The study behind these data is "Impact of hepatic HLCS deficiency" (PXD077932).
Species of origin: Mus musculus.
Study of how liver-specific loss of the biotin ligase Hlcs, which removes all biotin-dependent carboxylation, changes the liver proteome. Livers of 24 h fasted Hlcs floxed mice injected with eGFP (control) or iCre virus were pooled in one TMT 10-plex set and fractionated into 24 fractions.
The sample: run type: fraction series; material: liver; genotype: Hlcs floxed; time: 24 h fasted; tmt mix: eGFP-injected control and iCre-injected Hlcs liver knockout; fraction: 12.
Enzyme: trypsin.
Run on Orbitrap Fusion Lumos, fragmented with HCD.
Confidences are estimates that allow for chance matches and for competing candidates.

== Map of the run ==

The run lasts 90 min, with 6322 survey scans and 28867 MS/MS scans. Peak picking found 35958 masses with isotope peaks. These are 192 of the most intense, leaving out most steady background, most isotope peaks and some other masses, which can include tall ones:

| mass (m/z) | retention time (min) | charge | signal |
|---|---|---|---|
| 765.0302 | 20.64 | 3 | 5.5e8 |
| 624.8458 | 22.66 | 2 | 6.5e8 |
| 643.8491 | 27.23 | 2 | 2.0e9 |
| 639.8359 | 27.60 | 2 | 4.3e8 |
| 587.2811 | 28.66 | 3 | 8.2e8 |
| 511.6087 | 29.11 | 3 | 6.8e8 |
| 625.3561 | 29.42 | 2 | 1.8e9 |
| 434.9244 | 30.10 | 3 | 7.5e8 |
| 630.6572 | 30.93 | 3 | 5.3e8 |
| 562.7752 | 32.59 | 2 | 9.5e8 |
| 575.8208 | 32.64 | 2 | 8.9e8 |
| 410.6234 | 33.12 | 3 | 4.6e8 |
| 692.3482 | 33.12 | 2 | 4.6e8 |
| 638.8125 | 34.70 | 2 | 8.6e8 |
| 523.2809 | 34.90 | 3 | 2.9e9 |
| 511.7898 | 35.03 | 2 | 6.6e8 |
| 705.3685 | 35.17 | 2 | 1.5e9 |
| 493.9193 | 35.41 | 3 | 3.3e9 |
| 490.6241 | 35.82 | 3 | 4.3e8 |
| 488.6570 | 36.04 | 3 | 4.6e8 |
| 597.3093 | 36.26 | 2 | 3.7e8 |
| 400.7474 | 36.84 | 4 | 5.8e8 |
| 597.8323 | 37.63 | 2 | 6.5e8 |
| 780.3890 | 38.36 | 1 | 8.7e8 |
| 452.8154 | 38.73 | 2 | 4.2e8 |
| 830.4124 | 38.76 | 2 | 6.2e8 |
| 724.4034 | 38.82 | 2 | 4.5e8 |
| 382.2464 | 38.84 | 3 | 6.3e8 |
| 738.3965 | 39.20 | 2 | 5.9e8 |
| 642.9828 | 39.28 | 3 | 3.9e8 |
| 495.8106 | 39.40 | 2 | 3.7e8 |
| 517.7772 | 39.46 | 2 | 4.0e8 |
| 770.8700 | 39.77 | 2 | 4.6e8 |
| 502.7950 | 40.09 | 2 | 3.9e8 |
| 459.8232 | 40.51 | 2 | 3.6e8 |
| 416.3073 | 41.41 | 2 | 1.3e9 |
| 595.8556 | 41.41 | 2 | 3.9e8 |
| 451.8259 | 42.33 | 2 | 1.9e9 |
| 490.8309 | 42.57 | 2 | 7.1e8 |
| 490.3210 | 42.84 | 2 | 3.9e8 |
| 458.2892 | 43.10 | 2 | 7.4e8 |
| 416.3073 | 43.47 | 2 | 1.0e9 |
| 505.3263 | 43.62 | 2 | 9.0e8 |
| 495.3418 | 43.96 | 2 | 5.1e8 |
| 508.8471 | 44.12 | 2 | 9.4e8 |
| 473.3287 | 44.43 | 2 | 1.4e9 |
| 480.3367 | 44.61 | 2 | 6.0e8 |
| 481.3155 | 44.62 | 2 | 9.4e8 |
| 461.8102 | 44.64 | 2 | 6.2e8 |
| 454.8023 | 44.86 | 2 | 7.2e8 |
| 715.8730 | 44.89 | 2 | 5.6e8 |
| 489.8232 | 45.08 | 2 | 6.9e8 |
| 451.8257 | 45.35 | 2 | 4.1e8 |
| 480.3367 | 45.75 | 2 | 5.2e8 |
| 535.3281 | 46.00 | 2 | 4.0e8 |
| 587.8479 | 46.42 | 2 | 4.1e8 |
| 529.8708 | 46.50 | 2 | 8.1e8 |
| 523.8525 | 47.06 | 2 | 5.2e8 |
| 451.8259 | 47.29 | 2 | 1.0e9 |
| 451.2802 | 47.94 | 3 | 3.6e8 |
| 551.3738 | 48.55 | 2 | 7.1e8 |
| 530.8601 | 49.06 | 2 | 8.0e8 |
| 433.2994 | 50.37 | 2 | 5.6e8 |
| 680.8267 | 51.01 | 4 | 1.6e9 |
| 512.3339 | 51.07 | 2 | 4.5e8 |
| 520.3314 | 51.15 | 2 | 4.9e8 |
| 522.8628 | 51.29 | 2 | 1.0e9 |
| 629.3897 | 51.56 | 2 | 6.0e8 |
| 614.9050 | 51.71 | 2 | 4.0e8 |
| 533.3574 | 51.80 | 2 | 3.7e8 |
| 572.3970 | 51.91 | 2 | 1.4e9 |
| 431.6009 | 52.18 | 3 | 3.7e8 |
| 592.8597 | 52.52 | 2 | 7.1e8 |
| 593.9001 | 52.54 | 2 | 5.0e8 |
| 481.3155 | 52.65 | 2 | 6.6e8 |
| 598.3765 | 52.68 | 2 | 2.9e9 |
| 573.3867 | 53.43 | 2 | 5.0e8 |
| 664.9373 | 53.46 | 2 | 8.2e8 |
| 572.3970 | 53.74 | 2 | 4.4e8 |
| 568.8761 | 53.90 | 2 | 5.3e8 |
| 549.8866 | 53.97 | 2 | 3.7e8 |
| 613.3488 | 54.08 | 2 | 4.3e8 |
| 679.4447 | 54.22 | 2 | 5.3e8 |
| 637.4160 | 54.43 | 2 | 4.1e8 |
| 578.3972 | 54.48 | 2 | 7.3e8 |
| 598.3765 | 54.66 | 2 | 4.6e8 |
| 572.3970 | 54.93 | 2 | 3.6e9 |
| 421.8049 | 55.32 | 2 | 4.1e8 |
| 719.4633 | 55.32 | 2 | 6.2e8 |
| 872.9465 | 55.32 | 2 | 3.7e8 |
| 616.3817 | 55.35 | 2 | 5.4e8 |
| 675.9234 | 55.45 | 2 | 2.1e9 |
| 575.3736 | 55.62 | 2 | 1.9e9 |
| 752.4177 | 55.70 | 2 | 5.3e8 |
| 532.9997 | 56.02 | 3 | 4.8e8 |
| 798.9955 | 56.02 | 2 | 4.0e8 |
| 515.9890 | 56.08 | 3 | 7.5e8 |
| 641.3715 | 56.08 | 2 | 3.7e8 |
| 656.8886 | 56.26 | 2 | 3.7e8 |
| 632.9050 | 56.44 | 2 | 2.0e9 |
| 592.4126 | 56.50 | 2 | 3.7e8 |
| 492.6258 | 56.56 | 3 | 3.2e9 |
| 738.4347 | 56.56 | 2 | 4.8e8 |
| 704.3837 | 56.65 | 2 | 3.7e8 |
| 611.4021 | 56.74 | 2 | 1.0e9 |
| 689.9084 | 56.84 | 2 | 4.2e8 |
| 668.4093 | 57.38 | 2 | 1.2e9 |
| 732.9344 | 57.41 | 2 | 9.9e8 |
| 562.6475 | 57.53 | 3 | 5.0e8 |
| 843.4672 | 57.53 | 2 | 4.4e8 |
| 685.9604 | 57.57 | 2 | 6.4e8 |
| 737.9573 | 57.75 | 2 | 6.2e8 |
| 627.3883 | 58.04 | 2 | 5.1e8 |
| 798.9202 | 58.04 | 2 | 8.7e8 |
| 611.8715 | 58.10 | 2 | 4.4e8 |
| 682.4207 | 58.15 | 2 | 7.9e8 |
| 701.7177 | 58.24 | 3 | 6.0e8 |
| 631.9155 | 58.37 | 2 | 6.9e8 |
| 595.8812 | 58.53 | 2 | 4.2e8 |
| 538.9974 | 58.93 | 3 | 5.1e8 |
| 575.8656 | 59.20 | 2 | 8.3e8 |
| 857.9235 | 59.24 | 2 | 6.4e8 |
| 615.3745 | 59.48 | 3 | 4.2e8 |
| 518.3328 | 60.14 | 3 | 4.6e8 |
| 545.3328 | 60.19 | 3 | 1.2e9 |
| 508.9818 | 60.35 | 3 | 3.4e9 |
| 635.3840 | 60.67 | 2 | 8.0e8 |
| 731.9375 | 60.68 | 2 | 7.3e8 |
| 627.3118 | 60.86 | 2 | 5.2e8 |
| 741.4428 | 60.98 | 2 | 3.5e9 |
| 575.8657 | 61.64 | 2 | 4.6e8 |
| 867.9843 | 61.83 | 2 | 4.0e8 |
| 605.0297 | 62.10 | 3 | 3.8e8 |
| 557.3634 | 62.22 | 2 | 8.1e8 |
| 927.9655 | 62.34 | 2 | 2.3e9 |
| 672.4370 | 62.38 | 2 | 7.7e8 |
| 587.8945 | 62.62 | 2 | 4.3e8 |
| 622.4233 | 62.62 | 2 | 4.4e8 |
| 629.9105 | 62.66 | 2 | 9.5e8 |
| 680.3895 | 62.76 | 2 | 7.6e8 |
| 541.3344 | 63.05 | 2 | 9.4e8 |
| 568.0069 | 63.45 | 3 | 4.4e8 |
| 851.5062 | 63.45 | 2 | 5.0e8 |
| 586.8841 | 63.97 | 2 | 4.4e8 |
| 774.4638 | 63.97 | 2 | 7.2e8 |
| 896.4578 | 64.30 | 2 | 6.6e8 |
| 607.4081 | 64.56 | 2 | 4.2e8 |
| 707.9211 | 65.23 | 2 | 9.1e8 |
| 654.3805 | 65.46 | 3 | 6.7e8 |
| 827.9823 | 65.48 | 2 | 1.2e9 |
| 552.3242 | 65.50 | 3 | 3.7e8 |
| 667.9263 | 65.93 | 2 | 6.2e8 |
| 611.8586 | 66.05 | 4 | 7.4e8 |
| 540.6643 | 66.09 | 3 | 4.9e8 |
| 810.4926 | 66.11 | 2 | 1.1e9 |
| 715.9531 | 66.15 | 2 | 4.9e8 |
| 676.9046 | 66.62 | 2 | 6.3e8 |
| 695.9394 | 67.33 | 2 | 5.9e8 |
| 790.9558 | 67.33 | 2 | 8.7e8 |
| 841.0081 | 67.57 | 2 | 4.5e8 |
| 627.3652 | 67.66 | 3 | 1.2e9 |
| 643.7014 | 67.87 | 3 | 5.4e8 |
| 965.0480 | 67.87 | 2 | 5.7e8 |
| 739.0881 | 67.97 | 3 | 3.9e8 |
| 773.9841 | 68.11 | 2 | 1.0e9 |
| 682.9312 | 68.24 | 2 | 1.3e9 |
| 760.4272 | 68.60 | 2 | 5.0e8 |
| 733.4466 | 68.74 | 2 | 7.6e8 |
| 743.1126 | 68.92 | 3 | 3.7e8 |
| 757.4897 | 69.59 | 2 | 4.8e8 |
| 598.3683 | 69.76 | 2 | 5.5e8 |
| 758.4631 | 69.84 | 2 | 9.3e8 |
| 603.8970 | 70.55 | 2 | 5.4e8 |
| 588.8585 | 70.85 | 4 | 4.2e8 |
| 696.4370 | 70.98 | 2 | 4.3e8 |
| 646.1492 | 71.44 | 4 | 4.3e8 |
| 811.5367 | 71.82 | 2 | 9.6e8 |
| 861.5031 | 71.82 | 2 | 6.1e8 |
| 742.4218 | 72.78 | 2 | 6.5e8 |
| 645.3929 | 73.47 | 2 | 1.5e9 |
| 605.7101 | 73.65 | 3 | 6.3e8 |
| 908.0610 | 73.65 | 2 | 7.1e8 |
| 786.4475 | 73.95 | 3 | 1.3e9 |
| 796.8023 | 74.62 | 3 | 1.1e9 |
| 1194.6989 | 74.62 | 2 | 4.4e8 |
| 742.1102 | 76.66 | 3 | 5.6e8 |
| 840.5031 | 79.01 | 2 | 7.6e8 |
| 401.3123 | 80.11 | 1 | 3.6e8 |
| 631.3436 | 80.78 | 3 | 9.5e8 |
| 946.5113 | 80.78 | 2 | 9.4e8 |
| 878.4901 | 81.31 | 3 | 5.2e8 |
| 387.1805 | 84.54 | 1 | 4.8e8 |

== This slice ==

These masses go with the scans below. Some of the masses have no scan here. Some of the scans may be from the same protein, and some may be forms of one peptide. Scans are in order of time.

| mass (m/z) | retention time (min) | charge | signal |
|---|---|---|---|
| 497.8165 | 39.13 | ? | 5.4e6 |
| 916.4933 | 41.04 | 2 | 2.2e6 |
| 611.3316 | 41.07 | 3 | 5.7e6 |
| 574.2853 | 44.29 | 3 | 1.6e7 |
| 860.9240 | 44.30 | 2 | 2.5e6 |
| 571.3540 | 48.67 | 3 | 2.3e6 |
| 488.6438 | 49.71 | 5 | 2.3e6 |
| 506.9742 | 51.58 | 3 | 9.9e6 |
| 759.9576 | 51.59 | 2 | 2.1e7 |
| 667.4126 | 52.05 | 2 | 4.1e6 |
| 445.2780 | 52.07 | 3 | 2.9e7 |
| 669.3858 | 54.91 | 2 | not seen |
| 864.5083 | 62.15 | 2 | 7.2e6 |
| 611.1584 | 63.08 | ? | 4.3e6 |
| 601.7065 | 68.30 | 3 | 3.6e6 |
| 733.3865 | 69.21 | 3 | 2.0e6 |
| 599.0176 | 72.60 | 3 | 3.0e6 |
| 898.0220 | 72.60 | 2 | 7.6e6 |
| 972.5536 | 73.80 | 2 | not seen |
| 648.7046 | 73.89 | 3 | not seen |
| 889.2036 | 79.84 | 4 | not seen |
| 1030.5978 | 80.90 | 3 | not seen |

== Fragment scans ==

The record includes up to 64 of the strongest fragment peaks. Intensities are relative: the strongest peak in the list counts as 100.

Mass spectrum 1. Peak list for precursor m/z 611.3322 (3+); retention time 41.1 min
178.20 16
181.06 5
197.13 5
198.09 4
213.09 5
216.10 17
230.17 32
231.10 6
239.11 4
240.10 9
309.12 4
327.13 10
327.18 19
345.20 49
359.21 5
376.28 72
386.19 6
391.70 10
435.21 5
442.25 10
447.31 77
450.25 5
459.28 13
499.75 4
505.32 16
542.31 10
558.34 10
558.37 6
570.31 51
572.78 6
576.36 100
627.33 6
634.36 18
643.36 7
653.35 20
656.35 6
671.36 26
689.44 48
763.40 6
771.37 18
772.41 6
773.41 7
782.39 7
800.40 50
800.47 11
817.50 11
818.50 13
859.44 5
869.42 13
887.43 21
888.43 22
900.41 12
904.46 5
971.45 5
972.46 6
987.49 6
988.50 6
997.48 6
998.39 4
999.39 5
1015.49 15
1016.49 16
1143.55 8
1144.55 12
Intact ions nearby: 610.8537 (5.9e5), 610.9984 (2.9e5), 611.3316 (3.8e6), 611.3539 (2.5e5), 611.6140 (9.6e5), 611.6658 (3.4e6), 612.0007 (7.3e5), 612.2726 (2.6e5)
First choice: [TMT6plex]-DPQTESQQLEAK[TMT6plex] - 99%
Protein: BAG family molecular chaperone regulator 3 (Bag3, Q9JLV1)
Peak annotations:
178.20 16 ?
181.06 5 ?
197.13 5 ?
198.09 4 int SQ-H2O
213.09 5 int TE-H2O
216.10 17 int SQ
230.17 32 whole tag
231.10 6 int TE
239.11 4 ?
240.10 9 ?
309.12 4 ?
327.13 10 ?
327.18 19 ?
345.20 49 b1
359.21 5 ?
376.28 72 y1
386.19 6 ?
391.70 10 ?
435.21 5 ?
442.25 10 b2
447.31 77 y2
450.25 5 ?
459.28 13 ?
499.75 4 ?
505.32 16 ?
542.31 10 a3
558.34 10 y3-H2O
558.37 6 ?
570.31 51 b3
572.78 6 ?
576.36 100 y3
627.33 6 ?
634.36 18 ?
643.36 7 a4
653.35 20 b4-H2O
656.35 6 ?
671.36 26 b4
689.44 48 y4
763.40 6 ?
771.37 18 ?
772.41 6 a5
773.41 7 ?
782.39 7 b5-H2O
800.40 50 b5
800.47 11 y5-NH3
817.50 11 y5
818.50 13 ?
859.44 5 a6
869.42 13 b6-H2O
887.43 21 b6
888.43 22 b6 13C
900.41 12 ?
904.46 5 ?
971.45 5 ?
972.46 6 ?
987.49 6 a7
988.50 6 a7 13C
997.48 6 b7-H2O
998.39 4 ?
999.39 5 ?
1015.49 15 b7
1016.49 16 b7 13C
1143.55 8 b8
1144.55 12 ?

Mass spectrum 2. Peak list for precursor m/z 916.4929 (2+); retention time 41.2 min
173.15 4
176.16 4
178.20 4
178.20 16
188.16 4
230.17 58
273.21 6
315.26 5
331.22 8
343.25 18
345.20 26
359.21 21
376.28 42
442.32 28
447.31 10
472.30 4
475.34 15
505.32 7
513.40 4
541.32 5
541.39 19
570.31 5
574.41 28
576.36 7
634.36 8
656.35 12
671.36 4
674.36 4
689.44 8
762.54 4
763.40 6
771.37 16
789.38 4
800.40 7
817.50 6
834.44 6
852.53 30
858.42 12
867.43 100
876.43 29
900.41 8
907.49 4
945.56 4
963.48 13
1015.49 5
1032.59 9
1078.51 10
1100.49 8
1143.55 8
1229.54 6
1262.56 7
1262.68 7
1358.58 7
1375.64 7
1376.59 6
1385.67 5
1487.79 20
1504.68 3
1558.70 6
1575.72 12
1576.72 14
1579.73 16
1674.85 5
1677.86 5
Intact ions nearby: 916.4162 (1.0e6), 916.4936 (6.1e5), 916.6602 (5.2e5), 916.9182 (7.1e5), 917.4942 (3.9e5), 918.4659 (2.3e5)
Same neutral mass as scan 1, in a different charge state and at about the same time. The peaks in common include scan 1's b5, b7, b8, y1, y2, y3, y4 and y5.
First choice: [TMT6plex]-DPQTESQQLEAK[TMT6plex] - 99%
Protein: BAG family molecular chaperone regulator 3 (Bag3, Q9JLV1)
Peak annotations:
173.15 4 ?
176.16 4 ?
178.20 4 ?
178.20 16 ?
188.16 4 ?
230.17 58 whole tag
273.21 6 ?
315.26 5 ?
331.22 8 ?
343.25 18 ?
345.20 26 b1
359.21 21 ?
376.28 42 y1
442.32 28 ?
447.31 10 y2
472.30 4 ?
475.34 15 ?
505.32 7 ?
513.40 4 ?
541.32 5 ?
541.39 19 ?
570.31 5 b3
574.41 28 ?
576.36 7 y3
634.36 8 ?
656.35 12 ?
671.36 4 b4
674.36 4 ?
689.44 8 y4
762.54 4 ?
763.40 6 ?
771.37 16 ?
789.38 4 ?
800.40 7 b5
817.50 6 y5
834.44 6 ?
852.53 30 ?
858.42 12 ?
867.43 100 ?
876.43 29 ?
900.41 8 ?
907.49 4 p-H2O++
945.56 4 y6
963.48 13 ?
1015.49 5 b7
1032.59 9 y7
1078.51 10 ?
1100.49 8 ?
1143.55 8 b8
1229.54 6 ?
1262.56 7 ?
1262.68 7 y9
1358.58 7 ?
1375.64 7 ?
1376.59 6 ?
1385.67 5 b10
1487.79 20 y11
1504.68 3 ?
1558.70 6 ?
1575.72 12 ?
1576.72 14 ?
1579.73 16 ?
1674.85 5 ?
1677.86 5 ?

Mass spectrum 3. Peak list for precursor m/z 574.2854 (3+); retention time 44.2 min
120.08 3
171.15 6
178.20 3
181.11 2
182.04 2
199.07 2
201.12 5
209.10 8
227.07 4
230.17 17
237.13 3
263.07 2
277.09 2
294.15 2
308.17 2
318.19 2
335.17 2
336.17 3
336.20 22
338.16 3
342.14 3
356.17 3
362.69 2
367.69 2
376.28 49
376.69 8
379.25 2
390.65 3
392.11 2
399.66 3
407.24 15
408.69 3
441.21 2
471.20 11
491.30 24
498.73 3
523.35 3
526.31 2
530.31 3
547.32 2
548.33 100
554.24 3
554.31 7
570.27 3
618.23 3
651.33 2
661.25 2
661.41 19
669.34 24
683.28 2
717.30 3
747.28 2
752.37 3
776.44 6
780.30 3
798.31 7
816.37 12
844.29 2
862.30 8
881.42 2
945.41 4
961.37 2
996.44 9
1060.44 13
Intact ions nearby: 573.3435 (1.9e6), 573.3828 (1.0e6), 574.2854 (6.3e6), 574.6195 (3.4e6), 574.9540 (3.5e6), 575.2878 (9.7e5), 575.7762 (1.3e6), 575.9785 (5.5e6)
First choice: VVHAFDM[Oxidation]EDLGDK[TMT6plex] - 99%
Protein: CDGSH iron-sulfur domain-containing protein 1 (Cisd1, Q91WS0)
Peak annotations:
120.08 3 imm F
171.15 6 a2
178.20 3 ?
181.11 2 int HA-CO
182.04 2 ?
199.07 2 ?
201.12 5 ?
209.10 8 int HA
227.07 4 ?
230.17 17 whole tag
237.13 3 int VH
263.07 2 int DM[Oxidation]
277.09 2 int M[Oxidation]E
294.15 2 ?
308.17 2 int VHA
318.19 2 b3-H2O
335.17 2 b6++
336.17 3 ?
336.20 22 b3
338.16 3 ?
342.14 3 ?
356.17 3 int HAF
362.69 2 ?
367.69 2 ?
376.28 49 y1
376.69 8 ?
379.25 2 a4
390.65 3 ?
392.11 2 int DM[Oxidation]E
399.66 3 ?
407.24 15 b4
408.69 3 b7++
441.21 2 ?
471.20 11 int HAFD
491.30 24 y2
498.73 3 ?
523.35 3 ?
526.31 2 a5
530.31 3 y3-H2O
547.32 2 ?
548.33 100 y3
554.24 3 ?
554.31 7 b5
570.27 3 ?
618.23 3 ?
651.33 2 b6-H2O
661.25 2 ?
661.41 19 y4
669.34 24 b6
683.28 2 ?
717.30 3 ?
747.28 2 ?
752.37 3 b7-CH4SO
776.44 6 y5
780.30 3 ?
798.31 7 ?
816.37 12 b7
844.29 2 ?
862.30 8 ?
881.42 2 b8-CH4SO
945.41 4 b8
961.37 2 ?
996.44 9 b9-CH4SO
1060.44 13 b9

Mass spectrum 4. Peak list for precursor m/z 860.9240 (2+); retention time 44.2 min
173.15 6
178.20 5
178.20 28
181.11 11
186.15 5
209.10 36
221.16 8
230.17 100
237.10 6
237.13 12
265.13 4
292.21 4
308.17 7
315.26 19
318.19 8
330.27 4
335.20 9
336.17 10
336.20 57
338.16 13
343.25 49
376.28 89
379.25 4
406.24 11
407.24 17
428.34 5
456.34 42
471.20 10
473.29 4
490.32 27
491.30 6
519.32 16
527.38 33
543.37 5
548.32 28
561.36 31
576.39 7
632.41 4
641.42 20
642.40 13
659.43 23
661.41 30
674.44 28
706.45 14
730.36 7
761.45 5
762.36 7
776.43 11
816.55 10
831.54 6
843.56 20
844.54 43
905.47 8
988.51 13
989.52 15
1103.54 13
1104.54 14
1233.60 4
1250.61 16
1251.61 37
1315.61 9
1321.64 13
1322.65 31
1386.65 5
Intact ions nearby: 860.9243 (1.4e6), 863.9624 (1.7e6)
Same neutral mass as scan 3, in a different charge state and at about the same time. Recurring here: that scan's b3, b4, y1, y2, y3, y4 and y5.
First choice: VVHAFDM[Oxidation]EDLGDK[TMT6plex] - 99%
Protein: CDGSH iron-sulfur domain-containing protein 1 (Cisd1, Q91WS0)
Peak annotations:
173.15 6 ?
178.20 5 ?
178.20 28 ?
181.11 11 ?
186.15 5 ?
209.10 36 ?
221.16 8 ?
230.17 100 whole tag
237.10 6 ?
237.13 12 ?
265.13 4 ?
292.21 4 ?
308.17 7 int VHA
315.26 19 ?
318.19 8 b3-H2O
330.27 4 ?
335.20 9 ?
336.17 10 ?
336.20 57 b3
338.16 13 ?
343.25 49 ?
376.28 89 y1
379.25 4 a4
406.24 11 ?
407.24 17 b4
428.34 5 ?
456.34 42 ?
471.20 10 int HAFD
473.29 4 y2-H2O
490.32 27 ?
491.30 6 y2
519.32 16 ?
527.38 33 ?
543.37 5 ?
548.32 28 y3
561.36 31 ?
576.39 7 ?
632.41 4 ?
641.42 20 ?
642.40 13 ?
659.43 23 ?
661.41 30 y4
674.44 28 ?
706.45 14 ?
730.36 7 ?
761.45 5 ?
762.36 7 ?
776.43 11 y5
816.55 10 ?
831.54 6 ?
843.56 20 ?
844.54 43 ?
905.47 8 y6
988.51 13 y7-CH4SO
989.52 15 y7-CH4SO 13C
1103.54 13 y8-CH4SO
1104.54 14 y8-CH4SO 13C
1233.60 4 ?
1250.61 16 y9-CH4SO
1251.61 37 ?
1315.61 9 ?
1321.64 13 y10-CH4SO
1322.65 31 ?
1386.65 5 ?

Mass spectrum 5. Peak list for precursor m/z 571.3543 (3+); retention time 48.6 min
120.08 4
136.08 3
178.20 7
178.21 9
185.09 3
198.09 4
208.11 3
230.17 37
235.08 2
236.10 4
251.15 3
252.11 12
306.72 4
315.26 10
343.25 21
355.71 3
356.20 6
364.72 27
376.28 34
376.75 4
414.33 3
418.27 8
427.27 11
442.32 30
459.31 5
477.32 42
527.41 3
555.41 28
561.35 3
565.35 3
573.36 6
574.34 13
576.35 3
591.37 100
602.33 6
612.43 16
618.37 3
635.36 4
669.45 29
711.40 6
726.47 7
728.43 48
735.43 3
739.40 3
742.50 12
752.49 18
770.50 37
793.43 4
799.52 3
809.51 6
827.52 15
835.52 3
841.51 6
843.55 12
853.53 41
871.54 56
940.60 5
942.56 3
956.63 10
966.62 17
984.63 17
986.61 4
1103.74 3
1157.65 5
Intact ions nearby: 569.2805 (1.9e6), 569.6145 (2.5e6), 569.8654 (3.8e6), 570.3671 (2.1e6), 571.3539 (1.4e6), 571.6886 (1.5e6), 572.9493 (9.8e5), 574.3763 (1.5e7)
First choice: [TMT6plex]-IVLGGTTIHNTK[TMT6plex] - 99%
Protein: Vacuolar protein sorting-associated protein 45 (Vps45, P97390)
Peak annotations:
120.08 4 ?
136.08 3 ?
178.20 7 ?
178.21 9 ?
185.09 3 ?
198.09 4 ?
208.11 3 ?
230.17 37 whole tag
235.08 2 ?
236.10 4 ?
251.15 3 int IH
252.11 12 int HN
306.72 4 ?
315.26 10 a1
343.25 21 b1
355.71 3 y4-H2O++
356.20 6 y4-NH3++
364.72 27 y4++
376.28 34 y1
376.75 4 ?
414.33 3 a2
418.27 8 ?
427.27 11 ?
442.32 30 b2
459.31 5 y2-H2O
477.32 42 y2
527.41 3 a3
555.41 28 b3
561.35 3 b9++
565.35 3 p-H2O+++
573.36 6 y3-H2O
574.34 13 y3-NH3
576.35 3 ?
591.37 100 y3
602.33 6 ?
612.43 16 b4
618.37 3 b10++
635.36 4 ?
669.45 29 b5
711.40 6 y4-NH3
726.47 7 ?
728.43 48 y4
735.43 3 ?
739.40 3 ?
742.50 12 a6
752.49 18 b6-H2O
770.50 37 b6
793.43 4 ?
799.52 3 ?
809.51 6 ?
827.52 15 ?
835.52 3 ?
841.51 6 y5
843.55 12 a7
853.53 41 b7-H2O
871.54 56 b7
940.60 5 ?
942.56 3 y6
956.63 10 a8
966.62 17 b8-H2O
984.63 17 b8
986.61 4 ?
1103.74 3 ?
1157.65 5 y9

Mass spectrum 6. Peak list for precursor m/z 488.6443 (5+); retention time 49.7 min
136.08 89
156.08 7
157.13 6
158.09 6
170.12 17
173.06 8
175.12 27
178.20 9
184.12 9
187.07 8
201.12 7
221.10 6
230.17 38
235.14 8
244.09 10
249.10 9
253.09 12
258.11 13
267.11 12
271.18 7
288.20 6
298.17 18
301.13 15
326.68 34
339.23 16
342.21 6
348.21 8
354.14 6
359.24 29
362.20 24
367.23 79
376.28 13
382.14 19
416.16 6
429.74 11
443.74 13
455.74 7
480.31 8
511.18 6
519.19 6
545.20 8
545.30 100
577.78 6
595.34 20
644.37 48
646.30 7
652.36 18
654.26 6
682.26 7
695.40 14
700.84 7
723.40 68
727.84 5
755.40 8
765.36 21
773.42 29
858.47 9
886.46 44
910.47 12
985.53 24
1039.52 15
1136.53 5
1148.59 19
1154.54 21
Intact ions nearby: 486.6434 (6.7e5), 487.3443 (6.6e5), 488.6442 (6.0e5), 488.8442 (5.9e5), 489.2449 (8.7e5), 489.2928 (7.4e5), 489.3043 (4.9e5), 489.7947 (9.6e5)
First choice: [TMT6plex]-HIDGAYVYHN[Deamidated]EHEVGEAIR - 99%
Protein: Aldo-keto reductase family 1 member D1 (Akr1d1, Q8VCX1)
Peak annotations:
136.08 89 imm Y
156.08 7 ?
157.13 6 ?
158.09 6 y1-NH3
170.12 17 ?
173.06 8 int DG
175.12 27 y1
178.20 9 ?
184.12 9 b1++
187.07 8 int GE
201.12 7 ?
221.10 6 ?
230.17 38 whole tag
235.14 8 ?
244.09 10 int DGA
249.10 9 int EH-H2O
253.09 12 int HN[Deamidated]
258.11 13 int GEA
267.11 12 int EH
271.18 7 y2-NH3
288.20 6 y2
298.17 18 b3++
301.13 15 int YH
326.68 34 b4++
339.23 16 a1
342.21 6 y3-NH3
348.21 8 ?
354.14 6 ?
359.24 29 y3
362.20 24 b5++
367.23 79 b1
376.28 13 ?
382.14 19 int HN[Deamidated]E
416.16 6 int YHN[Deamidated]
429.74 11 ?
443.74 13 b6++
455.74 7 y8++
480.31 8 b2
511.18 6 int N[Deamidated]EHE
519.19 6 int HN[Deamidated]EH
545.20 8 int YHN[Deamidated]E
545.30 100 y5
577.78 6 y10++
595.34 20 b3
644.37 48 y6
646.30 7 y11++
652.36 18 b4
654.26 6 ?
682.26 7 ?
695.40 14 a5
700.84 7 b10++
723.40 68 b5
727.84 5 y12++
755.40 8 y7-H2O
765.36 21 b11++
773.42 29 y7
858.47 9 a6
886.46 44 b6
910.47 12 y8
985.53 24 b7
1039.52 15 y9
1136.53 5 y10-H2O
1148.59 19 b8
1154.54 21 y10

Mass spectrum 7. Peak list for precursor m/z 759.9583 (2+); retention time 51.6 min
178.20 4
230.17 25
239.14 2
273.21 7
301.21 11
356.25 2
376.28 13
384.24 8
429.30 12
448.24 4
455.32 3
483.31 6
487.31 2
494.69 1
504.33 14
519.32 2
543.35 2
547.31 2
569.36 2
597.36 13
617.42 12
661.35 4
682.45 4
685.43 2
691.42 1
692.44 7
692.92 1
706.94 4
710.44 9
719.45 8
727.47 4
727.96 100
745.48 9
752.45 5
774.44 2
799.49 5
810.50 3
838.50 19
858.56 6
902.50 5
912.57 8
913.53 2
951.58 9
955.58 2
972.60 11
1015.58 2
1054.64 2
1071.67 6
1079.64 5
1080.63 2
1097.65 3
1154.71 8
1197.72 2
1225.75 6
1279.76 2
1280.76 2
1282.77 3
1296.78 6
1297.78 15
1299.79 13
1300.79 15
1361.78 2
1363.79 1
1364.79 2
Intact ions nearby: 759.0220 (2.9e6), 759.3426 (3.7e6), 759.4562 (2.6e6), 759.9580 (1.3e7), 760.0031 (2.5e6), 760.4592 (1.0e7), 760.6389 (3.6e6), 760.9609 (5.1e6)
First choice: [TMT6plex]-AM[Oxidation]VNLQIQK[TMT6plex] - 99%
Protein: CDGSH iron-sulfur domain-containing protein 1 (Cisd1, Q91WS0)
Peak annotations:
178.20 4 ?
230.17 25 whole tag
239.14 2 ?
273.21 7 a1
301.21 11 b1
356.25 2 ?
376.28 13 y1
384.24 8 b2-CH4SO
429.30 12 ?
448.24 4 b2
455.32 3 ?
483.31 6 b3-CH4SO
487.31 2 y2-NH3
494.69 1 ?
504.33 14 y2
519.32 2 a3
543.35 2 ?
547.31 2 b3
569.36 2 ?
597.36 13 b4-CH4SO
617.42 12 y3
661.35 4 b4
682.45 4 ?
685.43 2 ?
691.42 1 ?
692.44 7 ?
692.92 1 ?
706.94 4 ?
710.44 9 b5-CH4SO
719.45 8 ?
727.47 4 y4-H2O
727.96 100 p-CH4SO++
745.48 9 y4
752.45 5 ?
774.44 2 b5
799.49 5 ?
810.50 3 ?
838.50 19 b6-CH4SO
858.56 6 y5
902.50 5 b6
912.57 8 ?
913.53 2 ?
951.58 9 b7-CH4SO
955.58 2 y6-NH3
972.60 11 y6
1015.58 2 b7
1054.64 2 y7-NH3
1071.67 6 y7
1079.64 5 b8-CH4SO
1080.63 2 ?
1097.65 3 ?
1154.71 8 y8-CH4SO
1197.72 2 ?
1225.75 6 ?
1279.76 2 ?
1280.76 2 ?
1282.77 3 ?
1296.78 6 ?
1297.78 15 ?
1299.79 13 ?
1300.79 15 ?
1361.78 2 ?
1363.79 1 ?
1364.79 2 ?

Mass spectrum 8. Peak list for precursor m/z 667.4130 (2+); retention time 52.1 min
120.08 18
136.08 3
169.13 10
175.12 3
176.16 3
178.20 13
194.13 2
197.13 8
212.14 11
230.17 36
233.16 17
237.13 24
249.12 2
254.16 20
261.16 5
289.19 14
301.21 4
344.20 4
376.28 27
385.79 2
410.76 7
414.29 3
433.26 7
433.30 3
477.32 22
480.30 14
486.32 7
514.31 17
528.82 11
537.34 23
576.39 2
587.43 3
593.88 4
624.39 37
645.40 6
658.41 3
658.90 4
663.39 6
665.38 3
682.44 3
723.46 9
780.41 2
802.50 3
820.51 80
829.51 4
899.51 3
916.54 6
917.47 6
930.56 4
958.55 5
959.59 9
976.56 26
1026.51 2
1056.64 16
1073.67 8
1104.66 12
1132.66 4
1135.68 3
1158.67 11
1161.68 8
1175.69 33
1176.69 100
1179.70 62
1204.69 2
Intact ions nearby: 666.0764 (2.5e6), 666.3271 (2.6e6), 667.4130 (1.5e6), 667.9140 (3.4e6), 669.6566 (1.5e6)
First choice: FLPRPVFTK[TMT6plex] - 99%
Protein: Glutathione S-transferase Mu 3 (Gstm3, P19639)
Peak annotations:
120.08 18 imm F
136.08 3 ?
169.13 10 int PV-CO
175.12 3 ?
176.16 3 ?
178.20 13 ?
194.13 2 ?
197.13 8 int PV
212.14 11 ?
230.17 36 whole tag
233.16 17 a2
237.13 24 ?
249.12 2 int FT
254.16 20 int PR
261.16 5 b2
289.19 14 ?
301.21 4 ?
344.20 4 int PVF
376.28 27 y1
385.79 2 ?
410.76 7 y5++
414.29 3 ?
433.26 7 ?
433.30 3 ?
477.32 22 y2
480.30 14 y6-NH3++
486.32 7 a4
514.31 17 b4
528.82 11 y7-NH3++
537.34 23 y7++
576.39 2 ?
587.43 3 ?
593.88 4 y8++
624.39 37 y3
645.40 6 ?
658.41 3 p-H2O++
658.90 4 p-NH3++
663.39 6 ?
665.38 3 ?
682.44 3 ?
723.46 9 y4
780.41 2 ?
802.50 3 y5-H2O
820.51 80 y5
829.51 4 ?
899.51 3 ?
916.54 6 ?
917.47 6 ?
930.56 4 a8
958.55 5 b8
959.59 9 y6-NH3
976.56 26 ?
1026.51 2 ?
1056.64 16 y7-NH3
1073.67 8 y7
1104.66 12 ?
1132.66 4 ?
1135.68 3 ?
1158.67 11 ?
1161.68 8 ?
1175.69 33 ?
1176.69 100 ?
1179.70 62 ?
1204.69 2 ?

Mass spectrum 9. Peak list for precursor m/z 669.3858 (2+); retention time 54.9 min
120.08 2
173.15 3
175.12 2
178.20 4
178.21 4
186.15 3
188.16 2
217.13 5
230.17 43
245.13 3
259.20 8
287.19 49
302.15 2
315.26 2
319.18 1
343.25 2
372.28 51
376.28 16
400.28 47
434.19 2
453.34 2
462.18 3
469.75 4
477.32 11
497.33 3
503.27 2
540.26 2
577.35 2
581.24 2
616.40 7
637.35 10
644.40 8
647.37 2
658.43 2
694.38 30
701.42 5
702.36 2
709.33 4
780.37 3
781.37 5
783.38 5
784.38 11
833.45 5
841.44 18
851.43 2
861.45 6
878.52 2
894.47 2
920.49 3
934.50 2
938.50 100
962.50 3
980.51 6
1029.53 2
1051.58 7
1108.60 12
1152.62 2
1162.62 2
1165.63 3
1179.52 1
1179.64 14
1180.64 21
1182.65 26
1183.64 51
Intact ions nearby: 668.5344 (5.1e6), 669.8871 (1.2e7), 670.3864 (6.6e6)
First choice: [TMT6plex]-GLPFGC[Carbamidomethyl]TK[TMT6plex] - 99%
Protein: Heterogeneous nuclear ribonucleoprotein F (Hnrnpf, Q9Z2X1)
Peak annotations:
120.08 2 imm F
173.15 3 ?
175.12 2 ?
178.20 4 ?
178.21 4 ?
186.15 3 ?
188.16 2 ?
217.13 5 int PF-CO
230.17 43 whole tag
245.13 3 int PF
259.20 8 a1
287.19 49 b1
302.15 2 int PFG
315.26 2 ?
319.18 1 ?
343.25 2 ?
372.28 51 a2
376.28 16 y1
400.28 47 b2
434.19 2 ?
453.34 2 ?
462.18 3 int PFGC[Carbamidomethyl]
469.75 4 y6++
477.32 11 y2
497.33 3 b3
503.27 2 ?
540.26 2 ?
577.35 2 ?
581.24 2 ?
616.40 7 a4
637.35 10 y3
644.40 8 b4
647.37 2 ?
658.43 2 ?
694.38 30 y4
701.42 5 b5
702.36 2 ?
709.33 4 ?
780.37 3 ?
781.37 5 ?
783.38 5 ?
784.38 11 ?
833.45 5 a6
841.44 18 y5
851.43 2 ?
861.45 6 b6
878.52 2 ?
894.47 2 ?
920.49 3 y6-H2O
934.50 2 a7
938.50 100 y6
962.50 3 b7
980.51 6 ?
1029.53 2 ?
1051.58 7 y7
1108.60 12 ?
1152.62 2 ?
1162.62 2 ?
1165.63 3 ?
1179.52 1 ?
1179.64 14 ?
1180.64 21 ?
1182.65 26 ?
1183.64 51 ?

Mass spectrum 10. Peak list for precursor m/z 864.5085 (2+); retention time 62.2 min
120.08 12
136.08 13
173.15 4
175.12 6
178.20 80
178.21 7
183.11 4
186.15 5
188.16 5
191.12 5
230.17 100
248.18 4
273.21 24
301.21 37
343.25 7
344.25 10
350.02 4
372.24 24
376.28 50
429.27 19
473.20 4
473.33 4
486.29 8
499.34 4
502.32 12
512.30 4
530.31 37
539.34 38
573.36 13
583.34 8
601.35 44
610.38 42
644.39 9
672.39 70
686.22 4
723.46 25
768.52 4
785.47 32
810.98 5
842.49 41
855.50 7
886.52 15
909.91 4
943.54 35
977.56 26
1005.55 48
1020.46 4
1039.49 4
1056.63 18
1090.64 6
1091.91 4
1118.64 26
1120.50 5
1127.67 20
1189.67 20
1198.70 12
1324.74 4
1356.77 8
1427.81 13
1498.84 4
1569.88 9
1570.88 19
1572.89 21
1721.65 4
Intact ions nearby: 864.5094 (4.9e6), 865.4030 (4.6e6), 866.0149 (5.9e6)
First choice: [TMT6plex]-AAGTAALGYLAYK[TMT6plex] - 99%
Protein: CDGSH iron-sulfur domain-containing protein 1 (Cisd1, Q91WS0)
Peak annotations:
120.08 12 ?
136.08 13 imm Y
173.15 4 ?
175.12 6 ?
178.20 80 ?
178.21 7 ?
183.11 4 ?
186.15 5 ?
188.16 5 ?
191.12 5 ?
230.17 100 whole tag
248.18 4 ?
273.21 24 a1
301.21 37 b1
343.25 7 ?
344.25 10 a2
350.02 4 ?
372.24 24 b2
376.28 50 y1
429.27 19 b3
473.20 4 ?
473.33 4 ?
486.29 8 ?
499.34 4 ?
502.32 12 a4
512.30 4 b4-H2O
530.31 37 b4
539.34 38 y2
573.36 13 a5
583.34 8 b5-H2O
601.35 44 b5
610.38 42 y3
644.39 9 a6
672.39 70 b6
686.22 4 ?
723.46 25 y4
768.52 4 ?
785.47 32 b7
810.98 5 ?
842.49 41 b8
855.50 7 p-H2O++
886.52 15 y5
909.91 4 ?
943.54 35 y6
977.56 26 a9
1005.55 48 b9
1020.46 4 ?
1039.49 4 ?
1056.63 18 y7
1090.64 6 a10
1091.91 4 ?
1118.64 26 b10
1120.50 5 ?
1127.67 20 y8
1189.67 20 b11
1198.70 12 y9
1324.74 4 ?
1356.77 8 y11
1427.81 13 y12
1498.84 4 ?
1569.88 9 ?
1570.88 19 ?
1572.89 21 ?
1721.65 4 ?

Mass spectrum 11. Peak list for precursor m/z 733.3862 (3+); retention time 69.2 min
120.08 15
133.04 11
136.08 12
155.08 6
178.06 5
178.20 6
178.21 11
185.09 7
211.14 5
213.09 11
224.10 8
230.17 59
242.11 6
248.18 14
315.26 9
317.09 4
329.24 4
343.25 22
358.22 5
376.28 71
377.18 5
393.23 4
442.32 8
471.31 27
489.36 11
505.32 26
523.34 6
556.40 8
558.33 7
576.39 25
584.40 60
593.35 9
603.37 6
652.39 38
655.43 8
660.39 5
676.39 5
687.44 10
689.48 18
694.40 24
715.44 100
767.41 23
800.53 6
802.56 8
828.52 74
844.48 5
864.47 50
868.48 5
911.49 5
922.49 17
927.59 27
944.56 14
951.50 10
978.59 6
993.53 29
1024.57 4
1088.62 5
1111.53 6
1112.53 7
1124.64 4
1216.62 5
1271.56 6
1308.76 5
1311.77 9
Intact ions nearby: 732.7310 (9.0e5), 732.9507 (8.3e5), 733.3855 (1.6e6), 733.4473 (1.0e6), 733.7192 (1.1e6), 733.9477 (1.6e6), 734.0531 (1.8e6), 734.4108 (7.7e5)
First choice: [TMT6plex]-IQLMIVC[Carbamidomethyl]C[Carbamidomethyl]SPDFEK[TMT6plex] - 99%
Protein: Glutathione S-transferase Mu 3 (Gstm3, P19639)
Peak annotations:
120.08 15 imm F
133.04 11 imm C(cam)
136.08 12 ?
155.08 6 ?
178.06 5 ?
178.20 6 ?
178.21 11 ?
185.09 7 int SP
211.14 5 ?
213.09 11 int PD
224.10 8 ?
230.17 59 whole tag
242.11 6 ?
248.18 14 ?
315.26 9 a1
317.09 4 ?
329.24 4 ?
343.25 22 b1
358.22 5 ?
376.28 71 y1
377.18 5 ?
393.23 4 ?
442.32 8 ?
471.31 27 b2
489.36 11 ?
505.32 26 y2
523.34 6 ?
556.40 8 a3
558.33 7 ?
576.39 25 ?
584.40 60 b3
593.35 9 ?
603.37 6 ?
652.39 38 y3
655.43 8 ?
660.39 5 ?
676.39 5 ?
687.44 10 a4
689.48 18 ?
694.40 24 ?
715.44 100 b4
767.41 23 y4
800.53 6 a5
802.56 8 ?
828.52 74 b5
844.48 5 ?
864.47 50 y5
868.48 5 ?
911.49 5 ?
922.49 17 ?
927.59 27 b6
944.56 14 ?
951.50 10 y6
978.59 6 ?
993.53 29 ?
1024.57 4 ?
1088.62 5 ?
1111.53 6 y7
1112.53 7 y7 13C
1124.64 4 ?
1216.62 5 ?
1271.56 6 y8
1308.76 5 ?
1311.77 9 ?

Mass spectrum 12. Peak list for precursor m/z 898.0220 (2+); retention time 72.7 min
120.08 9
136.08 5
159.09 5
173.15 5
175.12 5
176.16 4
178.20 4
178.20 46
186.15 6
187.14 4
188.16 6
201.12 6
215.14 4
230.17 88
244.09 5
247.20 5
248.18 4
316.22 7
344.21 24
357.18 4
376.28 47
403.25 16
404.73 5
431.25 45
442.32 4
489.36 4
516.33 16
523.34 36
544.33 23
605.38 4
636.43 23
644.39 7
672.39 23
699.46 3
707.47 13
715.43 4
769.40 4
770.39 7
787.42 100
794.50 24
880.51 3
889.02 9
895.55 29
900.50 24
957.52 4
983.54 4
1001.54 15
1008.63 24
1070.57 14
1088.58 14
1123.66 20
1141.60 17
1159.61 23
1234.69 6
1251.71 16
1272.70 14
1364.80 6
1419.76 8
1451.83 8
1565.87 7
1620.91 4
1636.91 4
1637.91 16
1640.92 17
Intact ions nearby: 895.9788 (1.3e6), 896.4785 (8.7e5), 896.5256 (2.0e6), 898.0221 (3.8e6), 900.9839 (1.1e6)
First choice: [TMT6plex]-NSIQDITSALFK[TMT6plex] - 99%
Protein: Cytochrome P450 1A2 (Cyp1a2, P00186)
Peak annotations:
120.08 9 imm F
136.08 5 ?
159.09 5 ?
173.15 5 ?
175.12 5 ?
176.16 4 ?
178.20 4 ?
178.20 46 ?
186.15 6 ?
187.14 4 int IT-CO
188.16 6 ?
201.12 6 int SI
215.14 4 int IT
230.17 88 whole tag
244.09 5 int QD
247.20 5 ?
248.18 4 ?
316.22 7 a1
344.21 24 b1
357.18 4 int IQD
376.28 47 y1
403.25 16 a2
404.73 5 ?
431.25 45 b2
442.32 4 ?
489.36 4 ?
516.33 16 a3
523.34 36 y2
544.33 23 b3
605.38 4 ?
636.43 23 y3
644.39 7 a4
672.39 23 b4
699.46 3 ?
707.47 13 y4
715.43 4 ?
769.40 4 b5-H2O
770.39 7 b5-NH3
787.42 100 b5
794.50 24 y5
880.51 3 ?
889.02 9 p-H2O++
895.55 29 y6
900.50 24 b6
957.52 4 ?
983.54 4 b7-H2O
1001.54 15 b7
1008.63 24 y7
1070.57 14 b8-H2O
1088.58 14 b8
1123.66 20 y8
1141.60 17 b9-H2O
1159.61 23 b9
1234.69 6 y9-NH3
1251.71 16 y9
1272.70 14 b10
1364.80 6 y10
1419.76 8 b11
1451.83 8 y11
1565.87 7 ?
1620.91 4 ?
1636.91 4 ?
1637.91 16 ?
1640.92 17 ?

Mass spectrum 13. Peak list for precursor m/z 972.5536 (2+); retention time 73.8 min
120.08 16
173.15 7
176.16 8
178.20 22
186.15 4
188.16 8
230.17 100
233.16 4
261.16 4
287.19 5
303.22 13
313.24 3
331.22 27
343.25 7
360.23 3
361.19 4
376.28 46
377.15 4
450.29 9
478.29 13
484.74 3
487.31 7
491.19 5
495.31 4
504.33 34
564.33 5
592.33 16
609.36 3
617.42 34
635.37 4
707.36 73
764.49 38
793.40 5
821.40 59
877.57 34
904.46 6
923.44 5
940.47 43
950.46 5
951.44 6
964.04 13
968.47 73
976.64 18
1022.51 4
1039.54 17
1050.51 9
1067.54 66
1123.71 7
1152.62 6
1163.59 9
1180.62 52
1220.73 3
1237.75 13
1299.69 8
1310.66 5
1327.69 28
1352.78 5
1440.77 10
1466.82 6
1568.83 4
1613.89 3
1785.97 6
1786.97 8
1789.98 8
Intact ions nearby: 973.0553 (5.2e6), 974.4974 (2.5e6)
First choice: [TMT6plex]-TFNDNFVLFLQK[TMT6plex] - 99%
Protein: Cytochrome P450 1A2 (Cyp1a2, P00186)
Peak annotations:
120.08 16 imm F
173.15 7 ?
176.16 8 ?
178.20 22 ?
186.15 4 ?
188.16 8 ?
230.17 100 whole tag
233.16 4 int LF-CO
261.16 4 int LF
287.19 5 ?
303.22 13 a1
313.24 3 ?
331.22 27 b1
343.25 7 ?
360.23 3 int FVL
361.19 4 int NFV
376.28 46 y1
377.15 4 int FND
450.29 9 a2
478.29 13 b2
484.74 3 ?
487.31 7 y2-NH3
491.19 5 int FNDN
495.31 4 ?
504.33 34 y2
564.33 5 a3
592.33 16 b3
609.36 3 ?
617.42 34 y3
635.37 4 ?
707.36 73 b4
764.49 38 y4
793.40 5 a5
821.40 59 b5
877.57 34 y5
904.46 6 ?
923.44 5 ?
940.47 43 a6
950.46 5 b6-H2O
951.44 6 b6-NH3
964.04 13 p-NH3++
968.47 73 b6
976.64 18 y6
1022.51 4 ?
1039.54 17 a7
1050.51 9 b7-NH3
1067.54 66 b7
1123.71 7 y7
1152.62 6 a8
1163.59 9 b8-NH3
1180.62 52 b8
1220.73 3 y8-NH3
1237.75 13 y8
1299.69 8 a9
1310.66 5 b9-NH3
1327.69 28 b9
1352.78 5 y9
1440.77 10 b10
1466.82 6 y10
1568.83 4 b11
1613.89 3 y11
1785.97 6 ?
1786.97 8 ?
1789.98 8 ?

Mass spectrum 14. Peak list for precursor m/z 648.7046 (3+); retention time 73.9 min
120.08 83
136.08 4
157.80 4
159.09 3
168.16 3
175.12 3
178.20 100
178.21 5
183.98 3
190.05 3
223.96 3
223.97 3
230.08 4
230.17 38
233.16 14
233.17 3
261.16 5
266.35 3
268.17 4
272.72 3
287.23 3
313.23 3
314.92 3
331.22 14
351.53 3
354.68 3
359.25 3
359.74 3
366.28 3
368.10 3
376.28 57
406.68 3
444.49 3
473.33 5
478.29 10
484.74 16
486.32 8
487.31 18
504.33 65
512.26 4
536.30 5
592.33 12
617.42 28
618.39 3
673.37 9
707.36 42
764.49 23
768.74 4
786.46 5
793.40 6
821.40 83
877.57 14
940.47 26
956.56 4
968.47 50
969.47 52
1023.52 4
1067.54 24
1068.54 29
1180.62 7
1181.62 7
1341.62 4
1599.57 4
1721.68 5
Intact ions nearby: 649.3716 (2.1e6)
The same neutral mass as scan 13, in a different charge state and at about the same time. Shared peaks include scan 13's b6, b7, b8, y1, y2, y3, y4 and y5.
First choice: [TMT6plex]-TFNDNFVLFLQK[TMT6plex] - 99%
Protein: Cytochrome P450 1A2 (Cyp1a2, P00186)
Peak annotations:
120.08 83 imm F
136.08 4 ?
157.80 4 ?
159.09 3 ?
168.16 3 ?
175.12 3 ?
178.20 100 ?
178.21 5 ?
183.98 3 ?
190.05 3 ?
223.96 3 ?
223.97 3 ?
230.08 4 int ND
230.17 38 whole tag
233.16 14 int LF-CO
233.17 3 ?
261.16 5 int LF
266.35 3 ?
268.17 4 ?
272.72 3 ?
287.23 3 ?
313.23 3 ?
314.92 3 ?
331.22 14 b1
351.53 3 ?
354.68 3 ?
359.25 3 y1-NH3
359.74 3 ?
366.28 3 ?
368.10 3 ?
376.28 57 y1
406.68 3 ?
444.49 3 ?
473.33 5 ?
478.29 10 b2
484.74 16 ?
486.32 8 y2-H2O
487.31 18 y2-NH3
504.33 65 y2
512.26 4 ?
536.30 5 ?
592.33 12 b3
617.42 28 y3
618.39 3 ?
673.37 9 ?
707.36 42 b4
764.49 23 y4
768.74 4 ?
786.46 5 ?
793.40 6 a5
821.40 83 b5
877.57 14 y5
940.47 26 a6
956.56 4 ?
968.47 50 b6
969.47 52 b6 13C
1023.52 4 ?
1067.54 24 b7
1068.54 29 b7 13C
1180.62 7 b8
1181.62 7 b8 13C
1341.62 4 ?
1599.57 4 ?
1721.68 5 ?

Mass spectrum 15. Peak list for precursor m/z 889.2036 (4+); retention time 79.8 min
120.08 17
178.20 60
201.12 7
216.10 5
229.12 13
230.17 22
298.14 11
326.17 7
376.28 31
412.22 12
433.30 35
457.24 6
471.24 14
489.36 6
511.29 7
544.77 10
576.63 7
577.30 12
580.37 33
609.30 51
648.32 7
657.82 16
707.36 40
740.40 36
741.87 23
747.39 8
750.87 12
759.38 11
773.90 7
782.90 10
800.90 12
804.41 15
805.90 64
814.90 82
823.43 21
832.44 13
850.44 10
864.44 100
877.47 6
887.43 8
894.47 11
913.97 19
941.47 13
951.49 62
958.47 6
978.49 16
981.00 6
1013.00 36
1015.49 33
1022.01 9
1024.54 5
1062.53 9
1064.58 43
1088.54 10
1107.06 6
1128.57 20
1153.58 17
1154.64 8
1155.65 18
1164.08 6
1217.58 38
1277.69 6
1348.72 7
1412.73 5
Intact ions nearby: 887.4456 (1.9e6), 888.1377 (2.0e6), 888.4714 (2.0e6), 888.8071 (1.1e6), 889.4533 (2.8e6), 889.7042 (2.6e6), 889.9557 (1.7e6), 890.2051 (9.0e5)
First choice: [TMT6plex]-AM[Oxidation]AEVGHFEPVSQVVESVANVIGAM[Oxidation]C[Carbamidomethyl]FGK[TMT6plex] - 99%
Protein: Cytochrome P450 1A2 (Cyp1a2, P00186)
Peak annotations:
120.08 17 imm F
178.20 60 ?
201.12 7 int EV-CO
216.10 5 int SQ
229.12 13 int EV
230.17 22 whole tag
298.14 11 ?
326.17 7 int EPV
376.28 31 y1
412.22 12 int PVSQ
433.30 35 y2
457.24 6 ?
471.24 14 b7++
489.36 6 ?
511.29 7 int PVSQV
544.77 10 b8++
576.63 7 ?
577.30 12 ?
580.37 33 y3
609.30 51 b9++
648.32 7 b4
657.82 16 b10++
707.36 40 b11++
740.40 36 y4
741.87 23 b12-H2O++
747.39 8 b5
750.87 12 b12++
759.38 11 ?
773.90 7 ?
782.90 10 ?
800.90 12 ?
804.41 15 b6
805.90 64 b13-H2O++
814.90 82 b13++
823.43 21 y5-CH4SO
832.44 13 ?
850.44 10 ?
864.44 100 b14++
877.47 6 b7-CH4SO
887.43 8 y5
894.47 11 y6-CH4SO
913.97 19 b15++
941.47 13 b7
951.49 62 y7-CH4SO
958.47 6 y6
978.49 16 b16++
981.00 6 ?
1013.00 36 b17-H2O++
1015.49 33 y7
1022.01 9 b17++
1024.54 5 b8-CH4SO
1062.53 9 b18-H2O++
1064.58 43 y8-CH4SO
1088.54 10 b8
1107.06 6 b19++
1128.57 20 y8
1153.58 17 b9-CH4SO
1154.64 8 ?
1155.65 18 ?
1164.08 6 b20++
1217.58 38 b9
1277.69 6 y10-CH4SO
1348.72 7 y11-CH4SO
1412.73 5 y11

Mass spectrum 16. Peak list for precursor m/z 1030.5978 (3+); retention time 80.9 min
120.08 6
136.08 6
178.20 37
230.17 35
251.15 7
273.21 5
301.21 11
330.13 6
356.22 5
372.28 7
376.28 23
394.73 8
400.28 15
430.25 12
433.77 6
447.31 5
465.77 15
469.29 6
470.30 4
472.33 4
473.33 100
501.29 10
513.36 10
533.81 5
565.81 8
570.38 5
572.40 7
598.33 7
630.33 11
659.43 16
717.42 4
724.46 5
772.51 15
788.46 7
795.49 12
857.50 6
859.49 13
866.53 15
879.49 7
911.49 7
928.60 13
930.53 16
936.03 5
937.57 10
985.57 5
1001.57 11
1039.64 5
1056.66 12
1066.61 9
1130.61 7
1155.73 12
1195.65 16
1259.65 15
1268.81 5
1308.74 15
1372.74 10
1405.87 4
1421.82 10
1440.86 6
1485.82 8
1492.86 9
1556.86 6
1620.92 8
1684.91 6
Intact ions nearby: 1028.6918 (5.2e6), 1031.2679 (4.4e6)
First choice: [TMT6plex]-AVLGM[Oxidation]AAAAEELLAQHLVQGVISVPK[TMT6plex] - 99%
Protein: Glycerate kinase (Glyctk, A0A0R4J1H2)
Peak annotations:
120.08 6 ?
136.08 6 ?
178.20 37 ?
230.17 35 whole tag
251.15 7 int HL
273.21 5 a1
301.21 11 b1
330.13 6 int AEE
356.22 5 int ELL
372.28 7 a2
376.28 23 y1
394.73 8 ?
400.28 15 b2
430.25 12 ?
433.77 6 ?
447.31 5 ?
465.77 15 ?
469.29 6 ?
470.30 4 ?
472.33 4 ?
473.33 100 y2
501.29 10 ?
513.36 10 b3
533.81 5 ?
565.81 8 ?
570.38 5 b4
572.40 7 y3
598.33 7 ?
630.33 11 ?
659.43 16 y4
717.42 4 b5
724.46 5 b6-CH4SO
772.51 15 y5
788.46 7 b6
795.49 12 b7-CH4SO
857.50 6 ?
859.49 13 b7
866.53 15 b8-CH4SO
879.49 7 ?
911.49 7 b16++
928.60 13 y7
930.53 16 b8
936.03 5 ?
937.57 10 b9-CH4SO
985.57 5 ?
1001.57 11 b9
1039.64 5 y8-NH3
1056.66 12 y8
1066.61 9 b10-CH4SO
1130.61 7 b10
1155.73 12 y9
1195.65 16 b11-CH4SO
1259.65 15 b11
1268.81 5 y10
1308.74 15 b12-CH4SO
1372.74 10 b12
1405.87 4 y11
1421.82 10 b13-CH4SO
1440.86 6 ?
1485.82 8 b13
1492.86 9 b14-CH4SO
1556.86 6 b14
1620.92 8 b15-CH4SO
1684.91 6 b15

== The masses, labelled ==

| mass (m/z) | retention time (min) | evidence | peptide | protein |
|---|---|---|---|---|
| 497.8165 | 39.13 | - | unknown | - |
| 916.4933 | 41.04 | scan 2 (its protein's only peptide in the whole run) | [TMT6plex]-DPQTESQQLEAK[TMT6plex] | Bag3 (rests on one peptide) |
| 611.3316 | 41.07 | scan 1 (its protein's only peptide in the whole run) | [TMT6plex]-DPQTESQQLEAK[TMT6plex] | Bag3 (rests on one peptide) |
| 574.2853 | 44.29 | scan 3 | VVHAFDM[Oxidation]EDLGDK[TMT6plex] | Cisd1 |
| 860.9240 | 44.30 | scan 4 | VVHAFDM[Oxidation]EDLGDK[TMT6plex] | Cisd1 |
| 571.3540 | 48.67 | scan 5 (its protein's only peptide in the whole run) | [TMT6plex]-IVLGGTTIHNTK[TMT6plex] | Vps45 (rests on one peptide) |
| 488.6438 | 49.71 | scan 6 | [TMT6plex]-HIDGAYVYHN[Deamidated]EHEVGEAIR | Akr1d1 |
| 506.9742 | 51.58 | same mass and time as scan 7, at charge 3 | [TMT6plex]-AM[Oxidation]VNLQIQK[TMT6plex] | Cisd1 |
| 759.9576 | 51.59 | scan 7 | [TMT6plex]-AM[Oxidation]VNLQIQK[TMT6plex] | Cisd1 |
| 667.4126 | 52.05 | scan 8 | FLPRPVFTK[TMT6plex] | Gstm3 |
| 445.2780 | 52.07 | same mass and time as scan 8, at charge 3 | FLPRPVFTK[TMT6plex] | Gstm3 |
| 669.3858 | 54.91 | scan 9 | [TMT6plex]-GLPFGC[Carbamidomethyl]TK[TMT6plex] | Hnrnpf |
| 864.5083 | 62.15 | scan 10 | [TMT6plex]-AAGTAALGYLAYK[TMT6plex] | Cisd1 |
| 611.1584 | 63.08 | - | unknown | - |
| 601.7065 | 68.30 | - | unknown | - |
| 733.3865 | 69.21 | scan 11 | [TMT6plex]-IQLMIVC[Carbamidomethyl]C[Carbamidomethyl]SPDFEK[TMT6plex] | Gstm3 |
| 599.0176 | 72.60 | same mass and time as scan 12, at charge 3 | [TMT6plex]-NSIQDITSALFK[TMT6plex] | Cyp1a2 |
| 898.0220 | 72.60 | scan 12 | [TMT6plex]-NSIQDITSALFK[TMT6plex] | Cyp1a2 |
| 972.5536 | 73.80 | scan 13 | [TMT6plex]-TFNDNFVLFLQK[TMT6plex] | Cyp1a2 |
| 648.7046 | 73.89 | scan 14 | [TMT6plex]-TFNDNFVLFLQK[TMT6plex] | Cyp1a2 |
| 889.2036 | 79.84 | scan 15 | [TMT6plex]-AM[Oxidation]AEVGHFEPVSQVVESVANVIGAM[Oxidation]C[Carbamidomethyl]FGK[TMT6plex] | Cyp1a2 |
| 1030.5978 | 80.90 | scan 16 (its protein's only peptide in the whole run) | [TMT6plex]-AVLGM[Oxidation]AAAAEELLAQHLVQGVISVPK[TMT6plex] | Glyctk (rests on one peptide) |

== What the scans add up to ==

- Scans 3, 4, 7 and 10: 3 peptides of CDGSH iron-sulfur domain-containing protein 1 (Cisd1, Q91WS0). These scans cover residues 20-32, 43-51 and 56-68 of its 108 residues.
- Scans 8 and 11: 2 peptides of Glutathione S-transferase Mu 3 (Gstm3, P19639). These scans cover residues 109-122 and 203-211 of its 218 residues.
- Scans 12, 13, 14 and 15: 3 peptides of Cytochrome P450 1A2 (Cyp1a2, P00186). These scans cover residues 178-206, 254-265 and 277-288 of its 513 residues.